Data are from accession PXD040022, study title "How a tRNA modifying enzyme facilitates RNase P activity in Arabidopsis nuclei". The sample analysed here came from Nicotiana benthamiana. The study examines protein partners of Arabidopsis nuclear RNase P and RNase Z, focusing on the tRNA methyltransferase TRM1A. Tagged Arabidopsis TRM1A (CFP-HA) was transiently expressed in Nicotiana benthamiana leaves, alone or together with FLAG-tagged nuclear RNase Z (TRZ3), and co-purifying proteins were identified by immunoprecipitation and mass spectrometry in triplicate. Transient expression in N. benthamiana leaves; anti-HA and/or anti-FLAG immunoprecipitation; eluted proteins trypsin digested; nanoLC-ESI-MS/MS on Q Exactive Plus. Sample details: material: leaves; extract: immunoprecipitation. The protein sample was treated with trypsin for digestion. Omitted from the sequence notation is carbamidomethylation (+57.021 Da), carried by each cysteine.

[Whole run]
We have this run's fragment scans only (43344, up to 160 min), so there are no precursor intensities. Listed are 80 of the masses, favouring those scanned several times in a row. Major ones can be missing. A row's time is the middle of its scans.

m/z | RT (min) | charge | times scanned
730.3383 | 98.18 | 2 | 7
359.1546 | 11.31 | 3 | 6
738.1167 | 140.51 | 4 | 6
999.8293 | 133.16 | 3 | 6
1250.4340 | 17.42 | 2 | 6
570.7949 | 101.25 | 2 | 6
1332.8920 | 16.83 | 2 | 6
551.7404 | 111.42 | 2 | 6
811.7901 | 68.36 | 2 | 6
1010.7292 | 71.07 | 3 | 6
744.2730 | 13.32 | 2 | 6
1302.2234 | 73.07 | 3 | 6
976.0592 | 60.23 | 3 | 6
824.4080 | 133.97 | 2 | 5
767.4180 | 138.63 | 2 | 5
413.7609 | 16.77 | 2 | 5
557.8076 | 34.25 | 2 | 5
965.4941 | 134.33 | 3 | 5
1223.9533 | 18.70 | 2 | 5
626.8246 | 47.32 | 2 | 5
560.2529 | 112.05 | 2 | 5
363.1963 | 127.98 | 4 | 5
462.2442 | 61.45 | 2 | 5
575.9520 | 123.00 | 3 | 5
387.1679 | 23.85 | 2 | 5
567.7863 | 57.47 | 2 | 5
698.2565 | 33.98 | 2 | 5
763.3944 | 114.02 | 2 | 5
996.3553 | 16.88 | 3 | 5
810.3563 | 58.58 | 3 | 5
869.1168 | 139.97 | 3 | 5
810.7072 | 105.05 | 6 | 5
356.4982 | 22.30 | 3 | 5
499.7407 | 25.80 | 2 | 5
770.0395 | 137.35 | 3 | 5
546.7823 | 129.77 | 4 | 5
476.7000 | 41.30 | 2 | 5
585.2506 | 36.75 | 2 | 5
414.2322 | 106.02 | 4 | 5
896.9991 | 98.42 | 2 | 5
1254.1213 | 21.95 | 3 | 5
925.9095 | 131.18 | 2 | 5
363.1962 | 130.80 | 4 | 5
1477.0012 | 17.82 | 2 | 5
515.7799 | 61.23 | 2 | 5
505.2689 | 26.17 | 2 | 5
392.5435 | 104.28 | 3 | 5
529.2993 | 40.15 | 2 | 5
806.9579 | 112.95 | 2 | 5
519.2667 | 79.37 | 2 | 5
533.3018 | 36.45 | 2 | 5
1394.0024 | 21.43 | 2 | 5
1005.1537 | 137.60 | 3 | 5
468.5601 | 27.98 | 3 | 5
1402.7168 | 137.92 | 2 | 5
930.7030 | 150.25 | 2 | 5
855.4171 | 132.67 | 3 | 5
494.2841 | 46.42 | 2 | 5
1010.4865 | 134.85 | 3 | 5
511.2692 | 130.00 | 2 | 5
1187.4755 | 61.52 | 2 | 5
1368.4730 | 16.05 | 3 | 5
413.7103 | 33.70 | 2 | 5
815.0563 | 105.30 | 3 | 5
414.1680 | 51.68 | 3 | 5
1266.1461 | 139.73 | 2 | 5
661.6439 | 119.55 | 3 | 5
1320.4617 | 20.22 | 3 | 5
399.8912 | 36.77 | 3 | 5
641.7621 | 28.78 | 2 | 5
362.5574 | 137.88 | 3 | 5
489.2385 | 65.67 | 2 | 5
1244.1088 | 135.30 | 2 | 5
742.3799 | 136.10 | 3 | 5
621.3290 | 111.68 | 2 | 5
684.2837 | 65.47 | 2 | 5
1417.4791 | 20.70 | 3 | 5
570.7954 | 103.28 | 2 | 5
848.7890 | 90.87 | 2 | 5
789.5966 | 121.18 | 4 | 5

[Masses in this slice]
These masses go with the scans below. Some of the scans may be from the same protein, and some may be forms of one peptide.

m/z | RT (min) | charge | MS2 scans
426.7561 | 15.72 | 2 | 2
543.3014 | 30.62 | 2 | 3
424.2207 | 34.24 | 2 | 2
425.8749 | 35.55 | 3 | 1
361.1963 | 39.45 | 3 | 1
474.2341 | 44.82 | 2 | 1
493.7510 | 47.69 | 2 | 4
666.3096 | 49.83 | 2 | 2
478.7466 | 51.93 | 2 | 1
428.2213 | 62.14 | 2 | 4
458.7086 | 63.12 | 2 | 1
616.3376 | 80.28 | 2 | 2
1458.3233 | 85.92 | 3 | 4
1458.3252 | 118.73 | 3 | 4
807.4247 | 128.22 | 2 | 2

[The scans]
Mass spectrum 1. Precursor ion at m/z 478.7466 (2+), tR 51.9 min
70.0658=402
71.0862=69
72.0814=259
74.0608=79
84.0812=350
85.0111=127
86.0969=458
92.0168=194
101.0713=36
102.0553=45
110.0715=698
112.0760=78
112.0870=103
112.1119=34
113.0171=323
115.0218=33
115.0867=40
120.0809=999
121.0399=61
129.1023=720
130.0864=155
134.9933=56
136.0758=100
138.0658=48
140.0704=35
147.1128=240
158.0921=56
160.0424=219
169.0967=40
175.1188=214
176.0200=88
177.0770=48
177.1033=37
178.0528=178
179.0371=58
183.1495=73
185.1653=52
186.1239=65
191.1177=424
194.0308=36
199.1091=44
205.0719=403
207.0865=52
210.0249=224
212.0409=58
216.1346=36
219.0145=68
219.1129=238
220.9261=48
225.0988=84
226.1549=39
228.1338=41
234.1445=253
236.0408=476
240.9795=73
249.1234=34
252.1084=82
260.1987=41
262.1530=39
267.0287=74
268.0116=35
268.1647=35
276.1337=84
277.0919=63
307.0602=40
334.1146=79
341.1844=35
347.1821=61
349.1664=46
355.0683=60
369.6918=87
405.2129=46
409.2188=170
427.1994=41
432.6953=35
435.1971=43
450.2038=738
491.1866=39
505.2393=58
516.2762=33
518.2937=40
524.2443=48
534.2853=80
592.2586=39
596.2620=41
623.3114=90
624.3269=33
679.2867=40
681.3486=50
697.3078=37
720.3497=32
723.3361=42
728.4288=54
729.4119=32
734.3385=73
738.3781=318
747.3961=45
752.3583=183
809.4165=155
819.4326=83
Best hit: FAGFGKDSK (0.99)
Matched peaks:
84.0812,imm(K-NH3)
120.0809,imm(F)
129.1023,y1-H2O
130.0864,y1-NH3
147.1128,y1
191.1177,a2
216.1346,y2-H2O
219.1129,b2
234.1445,y2
276.1337,b3
341.1844,y6(2+)
349.1664,y3
369.6918,y7(2+)
405.2129,y8(2+)
516.2762,y5-H2O
534.2853,y5
681.3486,y6
723.3361,b7
738.3781,y7
809.4165,y8

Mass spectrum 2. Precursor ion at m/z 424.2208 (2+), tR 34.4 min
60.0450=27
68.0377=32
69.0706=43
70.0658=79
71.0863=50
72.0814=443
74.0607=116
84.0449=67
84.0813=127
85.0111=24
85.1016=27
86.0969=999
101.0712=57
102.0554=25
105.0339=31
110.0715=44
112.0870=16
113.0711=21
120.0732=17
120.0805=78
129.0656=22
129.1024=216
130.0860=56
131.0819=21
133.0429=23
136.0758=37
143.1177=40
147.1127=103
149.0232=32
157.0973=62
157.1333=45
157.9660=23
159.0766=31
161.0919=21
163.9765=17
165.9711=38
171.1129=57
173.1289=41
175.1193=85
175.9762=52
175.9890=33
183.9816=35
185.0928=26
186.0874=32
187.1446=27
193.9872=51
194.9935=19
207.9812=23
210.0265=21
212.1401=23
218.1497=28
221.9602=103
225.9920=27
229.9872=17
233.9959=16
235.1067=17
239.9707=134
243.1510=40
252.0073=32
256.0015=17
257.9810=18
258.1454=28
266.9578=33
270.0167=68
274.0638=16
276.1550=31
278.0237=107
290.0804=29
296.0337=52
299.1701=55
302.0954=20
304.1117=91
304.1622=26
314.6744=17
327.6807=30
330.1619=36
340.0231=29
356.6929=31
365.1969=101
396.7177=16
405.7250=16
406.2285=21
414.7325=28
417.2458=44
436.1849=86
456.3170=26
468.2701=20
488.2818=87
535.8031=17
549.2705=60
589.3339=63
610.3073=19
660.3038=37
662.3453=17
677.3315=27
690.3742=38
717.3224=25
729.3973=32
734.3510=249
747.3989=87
Best hit: IGQLCEK (0.99)
Matched peaks:
84.0449,imm(E-H2O)
84.0813,imm(K-NH3)
86.0969,imm(L/I)
101.0712,imm(Q)
102.0554,imm(E)
129.1024,y1-H2O
130.0860,y1-NH3
133.0429,imm(C(cam))
143.1177,a2
147.1127,y1
171.1129,b2
258.1454,y2-H2O
276.1550,y2
299.1701,b3
330.1619,y5-H2O(2+)
436.1849,y3
549.2705,y4
660.3038,y5-NH3
677.3315,y5
717.3224,y6-NH3
734.3510,y6
Likely interfering peptide: VGTTAIER (2+), giving b2 157.0973, y1 175.1193, y2 304.1622, y3 417.2458, y4 488.2818, y5 589.3339, y6 690.3742, y7 747.3989

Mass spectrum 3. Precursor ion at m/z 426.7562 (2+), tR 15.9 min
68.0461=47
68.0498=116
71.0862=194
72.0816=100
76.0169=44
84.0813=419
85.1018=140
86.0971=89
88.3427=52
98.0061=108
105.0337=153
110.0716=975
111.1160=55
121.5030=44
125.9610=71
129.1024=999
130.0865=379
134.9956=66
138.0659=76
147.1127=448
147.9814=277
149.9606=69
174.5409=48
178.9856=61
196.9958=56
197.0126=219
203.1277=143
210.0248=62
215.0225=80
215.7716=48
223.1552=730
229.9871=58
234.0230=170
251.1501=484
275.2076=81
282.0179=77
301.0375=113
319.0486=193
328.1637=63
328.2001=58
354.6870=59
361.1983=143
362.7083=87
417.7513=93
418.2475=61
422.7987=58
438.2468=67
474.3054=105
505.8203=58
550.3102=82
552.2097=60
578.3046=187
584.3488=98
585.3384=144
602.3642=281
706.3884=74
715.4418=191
Best hit: HIQAGAKK (0.75); HLQAGAKK (0.20)
Matched peaks under the best match:
84.0813,imm(K-NH3)
86.0971,imm(L/I)
110.0716,imm(H)
129.1024,y1-H2O
130.0865,y1-NH3
147.1127,y1
223.1552,a2
251.1501,b2
275.2076,y2
328.1637,int. QAGA
328.2001,int. AGAK
361.1983,b3-H2O
417.7513,precursor-H2O(2+)
418.2475,precursor-NH3(2+)
474.3054,y5
550.3102,a6
578.3046,b6
585.3384,y6-NH3
602.3642,y6
706.3884,b7
715.4418,y7

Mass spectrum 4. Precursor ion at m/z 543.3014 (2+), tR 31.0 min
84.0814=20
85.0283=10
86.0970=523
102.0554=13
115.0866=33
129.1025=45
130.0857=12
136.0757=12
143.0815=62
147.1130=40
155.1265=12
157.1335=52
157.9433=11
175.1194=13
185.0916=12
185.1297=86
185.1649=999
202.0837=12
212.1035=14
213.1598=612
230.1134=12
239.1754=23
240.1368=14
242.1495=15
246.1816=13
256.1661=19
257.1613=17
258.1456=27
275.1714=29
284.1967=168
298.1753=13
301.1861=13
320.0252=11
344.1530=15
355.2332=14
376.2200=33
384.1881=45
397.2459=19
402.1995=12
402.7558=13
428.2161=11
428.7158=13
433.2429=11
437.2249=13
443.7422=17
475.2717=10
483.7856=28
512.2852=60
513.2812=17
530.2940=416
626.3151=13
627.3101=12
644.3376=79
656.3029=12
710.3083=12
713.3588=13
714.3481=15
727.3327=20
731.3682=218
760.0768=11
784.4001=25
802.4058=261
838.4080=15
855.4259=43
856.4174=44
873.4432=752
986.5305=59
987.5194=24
Best hit: VLAASNPGTQK (0.99)
Matched peaks:
84.0814,imm(K-NH3)
86.0970,imm(L/I)
115.0866,int. AA-CO
129.1025,y1-H2O
130.0857,y1-NH3
143.0815,int. AA
147.1130,y1
157.1335,int. LA-CO
185.1297,int. LA
185.1649,a2
202.0837,int. SN
212.1035,int. NP
213.1598,b2
230.1134,int. TQ
256.1661,int. LAA
257.1613,y2-H2O
258.1456,y2-NH3
275.1714,y2
284.1967,b3
355.2332,b4
376.2200,y3
384.1881,int. PGTQ
428.2161,y9-H2O(2+)
428.7158,y9-NH3(2+)
433.2429,y4
437.2249,y9(2+)
512.2852,y5-H2O
530.2940,y5
627.3101,y6-NH3
644.3376,y6
713.3588,y7-H2O
714.3481,y7-NH3
731.3682,y7
784.4001,y8-H2O
802.4058,y8
855.4259,y9-H2O
856.4174,y9-NH3
873.4432,y9
986.5305,y10

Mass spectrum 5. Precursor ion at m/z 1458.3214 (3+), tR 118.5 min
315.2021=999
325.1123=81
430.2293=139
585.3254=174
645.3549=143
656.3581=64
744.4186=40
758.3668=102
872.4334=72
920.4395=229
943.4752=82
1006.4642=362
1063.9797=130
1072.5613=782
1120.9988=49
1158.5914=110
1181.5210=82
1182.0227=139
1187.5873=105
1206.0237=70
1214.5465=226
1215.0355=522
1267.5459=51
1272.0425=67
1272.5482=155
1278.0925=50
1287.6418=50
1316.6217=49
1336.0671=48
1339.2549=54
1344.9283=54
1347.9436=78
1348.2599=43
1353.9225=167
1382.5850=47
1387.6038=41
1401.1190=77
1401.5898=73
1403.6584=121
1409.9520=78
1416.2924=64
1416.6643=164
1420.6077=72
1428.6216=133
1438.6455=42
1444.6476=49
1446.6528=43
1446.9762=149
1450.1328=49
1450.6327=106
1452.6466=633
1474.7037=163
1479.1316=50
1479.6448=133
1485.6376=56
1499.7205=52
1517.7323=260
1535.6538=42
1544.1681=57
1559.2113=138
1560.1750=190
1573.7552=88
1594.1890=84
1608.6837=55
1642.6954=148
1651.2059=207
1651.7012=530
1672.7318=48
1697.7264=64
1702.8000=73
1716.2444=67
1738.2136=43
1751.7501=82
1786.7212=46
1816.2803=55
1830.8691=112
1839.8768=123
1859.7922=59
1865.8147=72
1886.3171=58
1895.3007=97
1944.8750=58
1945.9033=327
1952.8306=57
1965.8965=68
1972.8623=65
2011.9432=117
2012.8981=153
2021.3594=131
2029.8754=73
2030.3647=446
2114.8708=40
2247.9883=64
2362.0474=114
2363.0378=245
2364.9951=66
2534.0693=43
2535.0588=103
Best hit: no peptide assigned

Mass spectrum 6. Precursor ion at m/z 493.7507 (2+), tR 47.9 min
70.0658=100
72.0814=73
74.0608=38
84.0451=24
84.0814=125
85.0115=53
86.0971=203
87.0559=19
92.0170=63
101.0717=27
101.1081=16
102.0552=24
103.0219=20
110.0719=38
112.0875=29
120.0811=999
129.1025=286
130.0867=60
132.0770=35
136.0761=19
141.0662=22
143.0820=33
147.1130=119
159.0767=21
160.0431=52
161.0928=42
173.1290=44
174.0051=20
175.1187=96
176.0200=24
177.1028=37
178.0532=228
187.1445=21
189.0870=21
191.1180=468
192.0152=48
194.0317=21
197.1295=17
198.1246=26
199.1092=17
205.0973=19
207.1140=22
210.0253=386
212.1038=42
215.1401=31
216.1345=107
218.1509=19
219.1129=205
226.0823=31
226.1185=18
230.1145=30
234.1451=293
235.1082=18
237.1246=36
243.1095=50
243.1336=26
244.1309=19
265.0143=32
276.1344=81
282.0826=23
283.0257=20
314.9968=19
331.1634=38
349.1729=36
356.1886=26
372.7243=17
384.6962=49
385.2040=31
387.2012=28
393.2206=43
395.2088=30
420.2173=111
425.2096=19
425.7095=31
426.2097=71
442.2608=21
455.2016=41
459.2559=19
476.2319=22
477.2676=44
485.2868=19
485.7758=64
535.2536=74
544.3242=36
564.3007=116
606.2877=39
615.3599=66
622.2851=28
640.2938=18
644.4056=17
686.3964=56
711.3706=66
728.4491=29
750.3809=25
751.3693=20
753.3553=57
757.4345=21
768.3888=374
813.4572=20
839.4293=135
Best hit: FAGFSKDSK (0.99)
Matched peaks:
84.0814,imm(K-NH3)
101.1081,imm(K)
120.0811,imm(F)
129.1025,y1-H2O
130.0867,y1-NH3
147.1130,y1
177.1028,int. GF-CO
191.1180,a2
205.0973,int. GF
207.1140,int. FS-CO
216.1345,y2-H2O
219.1129,b2
234.1451,y2
235.1082,int. FS
244.1309,int. KD
276.1344,b3
331.1634,y3-H2O
349.1729,y3
356.1886,y6(2+)
384.6962,y7(2+)
420.2173,y8(2+)
459.2559,y4-H2O
477.2676,y4
564.3007,y5
711.3706,y6
750.3809,y7-H2O
751.3693,y7-NH3
753.3553,b7
768.3888,y7
839.4293,y8

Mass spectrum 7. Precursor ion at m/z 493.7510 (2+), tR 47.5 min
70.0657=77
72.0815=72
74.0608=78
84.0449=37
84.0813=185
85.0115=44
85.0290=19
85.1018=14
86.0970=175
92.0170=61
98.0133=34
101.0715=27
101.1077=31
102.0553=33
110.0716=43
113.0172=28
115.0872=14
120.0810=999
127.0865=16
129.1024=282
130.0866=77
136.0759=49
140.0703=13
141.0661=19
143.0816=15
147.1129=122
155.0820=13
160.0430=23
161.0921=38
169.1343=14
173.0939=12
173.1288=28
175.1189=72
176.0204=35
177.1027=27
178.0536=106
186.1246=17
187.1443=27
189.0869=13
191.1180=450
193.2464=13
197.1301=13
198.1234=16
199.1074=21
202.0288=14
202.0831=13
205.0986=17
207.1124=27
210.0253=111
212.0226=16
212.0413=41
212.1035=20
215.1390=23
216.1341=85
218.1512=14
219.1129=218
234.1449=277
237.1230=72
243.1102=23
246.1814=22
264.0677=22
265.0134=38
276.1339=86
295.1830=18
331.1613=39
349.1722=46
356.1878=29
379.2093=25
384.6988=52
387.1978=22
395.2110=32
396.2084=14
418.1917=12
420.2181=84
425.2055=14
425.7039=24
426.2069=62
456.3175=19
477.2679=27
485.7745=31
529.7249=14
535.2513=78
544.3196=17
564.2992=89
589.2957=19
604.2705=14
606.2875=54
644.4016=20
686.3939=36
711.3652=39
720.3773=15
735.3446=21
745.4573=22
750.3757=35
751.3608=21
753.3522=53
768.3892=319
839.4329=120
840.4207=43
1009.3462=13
The same precursor as scan 6 and at about the same time. Shared peaks include scan 6's y4, y5, y6, y6(2+), y7, y7(2+), y8 and y8(2+).
Best hit: FAGFSKDSK (0.99)
Matched peaks:
84.0813,imm(K-NH3)
101.1077,imm(K)
120.0810,imm(F)
129.1024,y1-H2O
130.0866,y1-NH3
147.1129,y1
177.1027,int. GF-CO
191.1180,a2
205.0986,int. GF
216.1341,y2-H2O
219.1129,b2
234.1449,y2
276.1339,b3
331.1613,y3-H2O
349.1722,y3
356.1878,y6(2+)
384.6988,y7(2+)
418.1917,int. SKDS
420.2181,y8(2+)
477.2679,y4
564.2992,y5
711.3652,y6
735.3446,b7-H2O
750.3757,y7-H2O
751.3608,y7-NH3
753.3522,b7
768.3892,y7
839.4329,y8

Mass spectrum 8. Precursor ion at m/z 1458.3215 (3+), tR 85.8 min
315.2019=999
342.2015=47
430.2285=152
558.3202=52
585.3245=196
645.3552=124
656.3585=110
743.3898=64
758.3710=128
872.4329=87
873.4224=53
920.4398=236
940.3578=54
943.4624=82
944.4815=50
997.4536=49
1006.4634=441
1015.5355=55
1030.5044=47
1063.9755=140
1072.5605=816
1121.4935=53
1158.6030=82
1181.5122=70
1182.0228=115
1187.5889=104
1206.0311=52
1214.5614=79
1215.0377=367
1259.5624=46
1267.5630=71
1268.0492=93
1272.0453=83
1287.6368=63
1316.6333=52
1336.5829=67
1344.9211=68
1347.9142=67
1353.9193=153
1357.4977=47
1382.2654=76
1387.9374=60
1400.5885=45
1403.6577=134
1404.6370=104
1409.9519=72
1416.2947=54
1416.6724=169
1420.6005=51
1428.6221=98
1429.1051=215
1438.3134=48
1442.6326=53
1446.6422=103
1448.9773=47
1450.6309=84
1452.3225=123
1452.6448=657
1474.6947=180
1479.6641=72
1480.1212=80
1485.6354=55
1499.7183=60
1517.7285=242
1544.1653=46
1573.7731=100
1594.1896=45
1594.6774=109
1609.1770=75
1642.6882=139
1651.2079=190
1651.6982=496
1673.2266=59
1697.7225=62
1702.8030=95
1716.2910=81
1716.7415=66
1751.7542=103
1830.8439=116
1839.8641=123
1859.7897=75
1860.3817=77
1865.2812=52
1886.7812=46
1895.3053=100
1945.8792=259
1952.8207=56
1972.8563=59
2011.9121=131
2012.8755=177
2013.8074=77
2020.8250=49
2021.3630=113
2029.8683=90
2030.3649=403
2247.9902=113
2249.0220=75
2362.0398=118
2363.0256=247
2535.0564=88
Best hit: unassigned

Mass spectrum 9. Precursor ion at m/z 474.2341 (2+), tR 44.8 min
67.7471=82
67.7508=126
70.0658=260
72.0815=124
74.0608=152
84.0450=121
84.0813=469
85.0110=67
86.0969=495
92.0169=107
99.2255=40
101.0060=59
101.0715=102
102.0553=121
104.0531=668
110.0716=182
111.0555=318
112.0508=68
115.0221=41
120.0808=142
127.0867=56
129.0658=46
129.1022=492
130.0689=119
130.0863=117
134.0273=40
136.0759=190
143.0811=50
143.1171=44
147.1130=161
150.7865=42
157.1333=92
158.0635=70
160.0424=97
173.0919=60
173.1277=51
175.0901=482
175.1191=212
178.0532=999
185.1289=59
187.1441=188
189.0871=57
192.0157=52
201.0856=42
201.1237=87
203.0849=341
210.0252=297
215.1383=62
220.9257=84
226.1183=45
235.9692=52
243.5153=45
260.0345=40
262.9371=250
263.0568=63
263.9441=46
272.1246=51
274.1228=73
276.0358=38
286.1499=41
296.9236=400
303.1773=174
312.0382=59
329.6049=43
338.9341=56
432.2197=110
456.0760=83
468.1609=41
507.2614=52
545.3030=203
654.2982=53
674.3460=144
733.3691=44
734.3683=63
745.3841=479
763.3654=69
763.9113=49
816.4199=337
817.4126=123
Best hit: MAAELEQR (0.99)
Matched peaks:
84.0450,imm(E-H2O)
86.0969,imm(L/I)
101.0715,imm(Q)
102.0553,imm(E)
104.0531,imm(M)
175.0901,a2
175.1191,y1
203.0849,b2
272.1246,int. AAE
274.1228,b3
286.1499,y2-NH3
303.1773,y2
432.2197,y3
545.3030,y4
674.3460,y5
745.3841,y6
816.4199,y7

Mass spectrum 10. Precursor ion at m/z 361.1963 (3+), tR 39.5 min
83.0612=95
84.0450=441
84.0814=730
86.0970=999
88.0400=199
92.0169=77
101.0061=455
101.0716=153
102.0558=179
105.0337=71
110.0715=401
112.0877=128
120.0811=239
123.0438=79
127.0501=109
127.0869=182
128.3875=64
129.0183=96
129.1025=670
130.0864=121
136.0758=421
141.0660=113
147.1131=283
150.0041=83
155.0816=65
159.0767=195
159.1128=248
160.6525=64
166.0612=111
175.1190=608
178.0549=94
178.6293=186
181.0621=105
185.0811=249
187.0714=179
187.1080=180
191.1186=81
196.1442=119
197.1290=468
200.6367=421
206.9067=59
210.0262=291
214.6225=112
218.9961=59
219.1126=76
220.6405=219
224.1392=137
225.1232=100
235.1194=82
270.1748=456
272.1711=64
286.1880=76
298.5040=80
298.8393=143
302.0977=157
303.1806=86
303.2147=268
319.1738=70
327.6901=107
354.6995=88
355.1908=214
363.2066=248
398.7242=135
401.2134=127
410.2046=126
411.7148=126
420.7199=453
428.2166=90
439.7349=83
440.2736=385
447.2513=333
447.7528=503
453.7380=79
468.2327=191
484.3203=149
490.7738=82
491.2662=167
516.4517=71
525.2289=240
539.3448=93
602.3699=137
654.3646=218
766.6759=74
Best hit: QLDADVHRK (0.99)
Matched peaks:
84.0450,imm(Q-NH3)
84.0814,imm(K-NH3)
86.0970,imm(L/I)
88.0400,imm(D)
101.0716,a1
110.0715,imm(H)
112.0877,imm(R-NH3)
129.1025,y1-H2O
130.0864,y1-NH3
147.1131,y1
220.6405,y3(2+)
224.1392,b2-H2O
225.1232,b2-NH3
270.1748,y4(2+)
286.1880,y2-NH3
302.0977,int. DAD
303.2147,y2
319.1738,y5-NH3(2+)
327.6901,y5(2+)
355.1908,precursor-H2O(3+)
363.2066,y6(2+)
410.2046,b4-H2O
411.7148,y7-H2O(2+)
420.7199,y7(2+)
428.2166,b4
440.2736,y3
525.2289,b5-H2O
539.3448,y4
654.3646,y5

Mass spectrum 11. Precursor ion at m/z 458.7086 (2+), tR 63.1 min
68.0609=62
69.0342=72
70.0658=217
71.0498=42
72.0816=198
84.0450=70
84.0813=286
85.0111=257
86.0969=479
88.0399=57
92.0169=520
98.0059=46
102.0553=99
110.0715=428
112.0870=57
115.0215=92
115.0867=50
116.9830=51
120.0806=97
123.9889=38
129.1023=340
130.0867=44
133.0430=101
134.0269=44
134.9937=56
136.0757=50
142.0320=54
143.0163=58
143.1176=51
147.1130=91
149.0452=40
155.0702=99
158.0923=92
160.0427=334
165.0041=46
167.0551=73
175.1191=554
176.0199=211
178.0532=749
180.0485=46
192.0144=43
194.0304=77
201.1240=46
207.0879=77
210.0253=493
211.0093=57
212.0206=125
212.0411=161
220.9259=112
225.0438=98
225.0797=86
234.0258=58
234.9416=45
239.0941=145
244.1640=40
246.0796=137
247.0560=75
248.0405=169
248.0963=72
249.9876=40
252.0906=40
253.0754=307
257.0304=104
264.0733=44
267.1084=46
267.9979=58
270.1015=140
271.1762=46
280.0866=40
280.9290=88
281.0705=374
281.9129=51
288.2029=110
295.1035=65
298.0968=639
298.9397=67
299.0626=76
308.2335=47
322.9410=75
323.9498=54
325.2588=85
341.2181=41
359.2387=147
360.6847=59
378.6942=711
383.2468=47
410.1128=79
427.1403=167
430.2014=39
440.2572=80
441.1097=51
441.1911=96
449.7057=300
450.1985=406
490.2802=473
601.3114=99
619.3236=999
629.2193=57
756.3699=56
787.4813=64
Best hit: CHEMALR (0.99)
Matched peaks:
84.0450,imm(E-H2O)
86.0969,imm(L/I)
102.0553,imm(E)
110.0715,imm(H)
112.0870,imm(R-NH3)
133.0430,a1
158.0923,y1-NH3
175.1191,y1
267.1084,int. HE
270.1015,a2
271.1762,y2-NH3
280.0866,b2-H2O
288.2029,y2
298.0968,b2
359.2387,y3
378.6942,y6(2+)
427.1403,b3
449.7057,precursor-H2O(2+)
450.1985,precursor-NH3(2+)
490.2802,y4
601.3114,y5-H2O
619.3236,y5
629.2193,b5

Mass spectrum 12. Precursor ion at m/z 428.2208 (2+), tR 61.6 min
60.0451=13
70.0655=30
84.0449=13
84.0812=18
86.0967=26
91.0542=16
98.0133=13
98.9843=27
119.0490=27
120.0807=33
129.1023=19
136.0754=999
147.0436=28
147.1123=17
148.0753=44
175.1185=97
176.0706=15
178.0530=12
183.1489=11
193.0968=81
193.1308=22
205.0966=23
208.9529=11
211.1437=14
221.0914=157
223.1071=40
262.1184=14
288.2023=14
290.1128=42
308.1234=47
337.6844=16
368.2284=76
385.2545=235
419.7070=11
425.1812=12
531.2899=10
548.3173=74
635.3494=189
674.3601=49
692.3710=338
Best hit: YGSYPLR (0.99)
Matched peaks:
60.0451,imm(S)
70.0655,imm(P)
86.0967,imm(L/I)
136.0754,imm(Y)
175.1185,y1
183.1489,int. PL-CO
193.0968,a2
211.1437,int. PL
221.0914,b2
288.2023,y2
290.1128,b3-H2O
308.1234,b3
337.6844,y6-H2O(2+)
368.2284,y3-NH3
385.2545,y3
419.7070,precursor-NH3(2+)
531.2899,y4-NH3
548.3173,y4
635.3494,y5
674.3601,y6-H2O
692.3710,y6

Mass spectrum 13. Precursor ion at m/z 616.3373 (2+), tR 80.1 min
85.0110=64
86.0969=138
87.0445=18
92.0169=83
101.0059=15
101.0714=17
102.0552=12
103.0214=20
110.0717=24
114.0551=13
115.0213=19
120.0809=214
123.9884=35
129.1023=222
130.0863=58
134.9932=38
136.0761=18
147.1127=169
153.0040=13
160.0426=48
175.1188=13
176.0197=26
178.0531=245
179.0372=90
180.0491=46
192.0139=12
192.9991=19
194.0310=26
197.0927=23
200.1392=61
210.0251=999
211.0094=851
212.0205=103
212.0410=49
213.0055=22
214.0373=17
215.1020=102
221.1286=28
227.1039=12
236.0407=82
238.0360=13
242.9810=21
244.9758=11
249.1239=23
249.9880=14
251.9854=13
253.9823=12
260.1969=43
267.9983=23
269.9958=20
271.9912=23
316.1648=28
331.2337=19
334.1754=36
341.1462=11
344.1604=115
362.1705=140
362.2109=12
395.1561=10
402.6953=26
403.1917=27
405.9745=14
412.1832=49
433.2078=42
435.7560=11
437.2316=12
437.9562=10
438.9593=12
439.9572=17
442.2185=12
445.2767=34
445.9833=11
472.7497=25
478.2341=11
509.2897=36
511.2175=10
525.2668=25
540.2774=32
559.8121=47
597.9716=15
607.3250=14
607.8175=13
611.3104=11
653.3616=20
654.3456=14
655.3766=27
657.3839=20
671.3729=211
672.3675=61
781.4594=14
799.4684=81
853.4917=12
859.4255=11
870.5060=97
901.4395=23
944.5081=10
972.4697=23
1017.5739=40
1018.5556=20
Best hit: [Acetyl]-ATFAKPENALK (0.99)
Matched peaks:
86.0969,imm(L/I)
102.0552,imm(E)
114.0551,b1
120.0809,imm(F)
129.1023,y1-H2O
130.0863,y1-NH3
147.1127,y1
197.0927,b2-H2O
215.1020,b2
260.1969,y2
331.2337,y3
334.1754,a3
341.1462,int. PEN
344.1604,b3-H2O
362.1705,b3
412.1832,int. PENA
433.2078,b4
435.7560,y8(2+)
442.2185,b8-H2O(2+)
445.2767,y4
478.2341,b9-NH3(2+)
509.2897,y9(2+)
525.2668,int. PENAL
559.8121,y10(2+)
607.8175,precursor-NH3(2+)
653.3616,y6-H2O
654.3456,y6-NH3
671.3729,y6
781.4594,y7-H2O
799.4684,y7
870.5060,y8
901.4395,b8
972.4697,b9
1017.5739,y9

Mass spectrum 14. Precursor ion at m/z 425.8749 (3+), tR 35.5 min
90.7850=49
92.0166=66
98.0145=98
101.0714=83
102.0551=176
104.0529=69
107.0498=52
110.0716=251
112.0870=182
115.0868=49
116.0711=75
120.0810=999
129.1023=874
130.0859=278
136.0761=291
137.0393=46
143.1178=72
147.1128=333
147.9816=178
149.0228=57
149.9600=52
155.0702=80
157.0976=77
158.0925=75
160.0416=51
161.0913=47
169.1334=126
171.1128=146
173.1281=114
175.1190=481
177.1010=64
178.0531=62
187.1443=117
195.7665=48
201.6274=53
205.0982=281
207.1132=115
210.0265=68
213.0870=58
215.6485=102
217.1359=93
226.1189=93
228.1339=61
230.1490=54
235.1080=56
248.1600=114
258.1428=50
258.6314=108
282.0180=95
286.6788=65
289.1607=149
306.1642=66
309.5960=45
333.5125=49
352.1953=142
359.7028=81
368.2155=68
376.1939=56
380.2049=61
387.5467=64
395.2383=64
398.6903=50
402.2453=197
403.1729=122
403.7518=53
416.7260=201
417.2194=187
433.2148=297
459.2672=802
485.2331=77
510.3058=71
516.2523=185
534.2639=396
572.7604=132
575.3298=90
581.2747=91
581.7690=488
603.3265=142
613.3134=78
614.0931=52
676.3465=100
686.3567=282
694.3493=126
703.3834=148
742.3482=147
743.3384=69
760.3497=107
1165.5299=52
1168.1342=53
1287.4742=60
Best hit: IMRDPETGNSR (0.99)
Matched peaks:
102.0551,imm(E)
104.0529,imm(M)
112.0870,imm(R-NH3)
158.0925,y1-NH3
175.1190,y1
217.1359,a2
258.6314,b4(2+)
376.1939,y3
403.1729,int. MRD
433.2148,y4
516.2523,b4
534.2639,y5
572.7604,y10-H2O(2+)
581.7690,y10(2+)
613.3134,b5
742.3482,b6
743.3384,y7-NH3
760.3497,y7

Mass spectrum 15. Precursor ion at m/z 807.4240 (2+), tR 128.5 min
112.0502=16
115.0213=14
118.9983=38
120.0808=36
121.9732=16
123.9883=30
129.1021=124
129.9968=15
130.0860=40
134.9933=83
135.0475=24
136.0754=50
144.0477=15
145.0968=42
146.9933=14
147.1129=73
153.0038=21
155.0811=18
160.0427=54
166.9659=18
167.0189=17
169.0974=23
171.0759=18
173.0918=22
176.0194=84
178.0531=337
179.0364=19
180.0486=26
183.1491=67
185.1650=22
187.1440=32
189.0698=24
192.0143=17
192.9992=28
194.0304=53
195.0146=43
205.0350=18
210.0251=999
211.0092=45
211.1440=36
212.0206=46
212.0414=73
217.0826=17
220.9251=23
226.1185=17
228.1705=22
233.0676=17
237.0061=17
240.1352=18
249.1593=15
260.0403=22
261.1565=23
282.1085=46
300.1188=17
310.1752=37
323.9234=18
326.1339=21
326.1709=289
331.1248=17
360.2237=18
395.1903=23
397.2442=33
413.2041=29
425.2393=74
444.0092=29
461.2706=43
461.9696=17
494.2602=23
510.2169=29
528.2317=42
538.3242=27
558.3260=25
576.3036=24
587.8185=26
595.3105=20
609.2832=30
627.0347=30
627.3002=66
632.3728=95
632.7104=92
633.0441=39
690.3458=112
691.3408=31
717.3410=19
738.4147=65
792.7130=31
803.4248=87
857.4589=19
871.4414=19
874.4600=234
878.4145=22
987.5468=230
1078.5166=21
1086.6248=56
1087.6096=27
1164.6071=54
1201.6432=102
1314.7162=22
Best hit: DSPLDVIAINDTGGVK (0.99)
Matched peaks:
129.1021,y1-H2O
130.0860,y1-NH3
147.1129,y1
228.1705,y2-H2O
282.1085,b3-H2O
300.1188,b3
326.1709,int. PLD
331.1248,int. NDT
360.2237,y4
395.1903,b4-H2O
413.2041,b4
425.2393,int. PLDV
461.2706,y5
510.2169,b5-H2O
528.2317,b5
538.3242,int. PLDVI
576.3036,y6
609.2832,b6-H2O
627.3002,b6
690.3458,y7
803.4248,y8
874.4600,y9
987.5468,y10
1086.6248,y11
1201.6432,y12
1314.7162,y13

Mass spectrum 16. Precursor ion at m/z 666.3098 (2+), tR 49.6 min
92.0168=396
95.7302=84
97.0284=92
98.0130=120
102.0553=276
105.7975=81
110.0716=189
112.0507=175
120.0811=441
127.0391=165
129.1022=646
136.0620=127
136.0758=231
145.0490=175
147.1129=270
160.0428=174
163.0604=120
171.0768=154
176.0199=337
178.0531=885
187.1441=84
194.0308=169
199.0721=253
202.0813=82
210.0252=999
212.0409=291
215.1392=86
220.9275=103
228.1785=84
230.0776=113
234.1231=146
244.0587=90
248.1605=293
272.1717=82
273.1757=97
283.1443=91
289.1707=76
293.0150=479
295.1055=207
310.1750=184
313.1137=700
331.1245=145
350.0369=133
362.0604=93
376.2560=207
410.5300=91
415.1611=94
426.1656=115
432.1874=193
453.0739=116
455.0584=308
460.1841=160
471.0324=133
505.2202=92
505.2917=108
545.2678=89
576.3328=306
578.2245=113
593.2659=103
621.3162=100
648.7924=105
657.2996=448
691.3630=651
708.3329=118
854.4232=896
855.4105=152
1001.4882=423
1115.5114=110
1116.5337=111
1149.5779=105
Best hit: ESNFYDAEKTK (0.99)
Matched peaks:
102.0553,a1
120.0811,imm(F)
129.1022,y1-H2O
136.0758,imm(Y)
147.1129,y1
199.0721,b2-H2O
248.1605,y2
313.1137,b3-H2O
331.1245,b3
376.2560,y3
426.1656,int. FYD
460.1841,b4-H2O
505.2917,y4
576.3328,y5
657.2996,precursor-H2O(2+)
691.3630,y6
854.4232,y7
1001.4882,y8

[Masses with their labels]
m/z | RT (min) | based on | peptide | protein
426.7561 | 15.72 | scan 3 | HIQAGAKK (I or L uncertain) | GAPA (or a close relative)
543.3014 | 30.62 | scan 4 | VLAASNPGTQK | Splicing factor 3B subunit 4 (A0A1U7YCY9)
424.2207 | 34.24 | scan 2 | IGQLCEK | Clathrin heavy chain (A0A1U7UQZ7)
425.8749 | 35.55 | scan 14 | IMRDPETGNSR | Splicing factor 3B subunit 4 (A0A1U7YCY9)
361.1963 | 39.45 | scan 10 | QLDADVHRK | 60S ribosomal protein L5-like (A0A1U7YC46)
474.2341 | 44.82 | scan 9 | MAAELEQR | Eukaryotic translation initiation factor 3 subunit A (A0A1S3X5F8)
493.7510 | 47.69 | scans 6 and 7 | FAGFSKDSK | 60S ribosomal protein L5-like (A0A1U7YC46)
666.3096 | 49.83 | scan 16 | ESNFYDAEKTK | a variant or close relative of Clathrin heavy chain (A0A1U7UQZ7)
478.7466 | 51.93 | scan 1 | FAGFGKDSK | a variant or close relative of 60S ribosomal protein L5-like (A0A1U7YC46)
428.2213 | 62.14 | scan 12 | YGSYPLR | -
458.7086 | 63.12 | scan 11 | CHEMALR | -
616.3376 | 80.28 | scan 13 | [Acetyl]-ATFAKPENALK | Eukaryotic translation initiation factor 3 subunit A (A0A1S3X5F8)
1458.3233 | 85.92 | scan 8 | unlabelled | -
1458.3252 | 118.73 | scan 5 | unlabelled | -
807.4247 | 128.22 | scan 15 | DSPLDVIAINDTGGVK | GAPA

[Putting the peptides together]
- Scans 1, 6, 7 and 10: 3 peptides of 60S ribosomal protein L5-like (LOC104247372, A0A1U7YC46, Nicotiana sylvestris) or of its close relatives.
- Scans 2 and 16: 2 peptides of Clathrin heavy chain (LOC104211205, A0A1U7UQZ7, Nicotiana sylvestris) or of its close relatives.
- Scans 3 and 15: 2 peptides of Glyceraldehyde-3-phosphate dehydrogenase A, chloroplastic (GAPA, P09043, Nicotiana tabacum). These scans cover residues 81-96 and 167-174 of its 392 residues. 1 of the peptides could also come from a close relative.
- Scans 4 and 14: 2 peptides of Splicing factor 3B subunit 4 (LOC104243595, A0A1U7YCY9, Nicotiana sylvestris). These scans cover residues 144-154 and 206-216 of its 361 residues.
- Scans 9 and 13: 2 peptides of Eukaryotic translation initiation factor 3 subunit A (LOC107761510, A0A1S3X5F8, Nicotiana tabacum). These scans cover residues 2-12 and 608-615 of its 956 residues.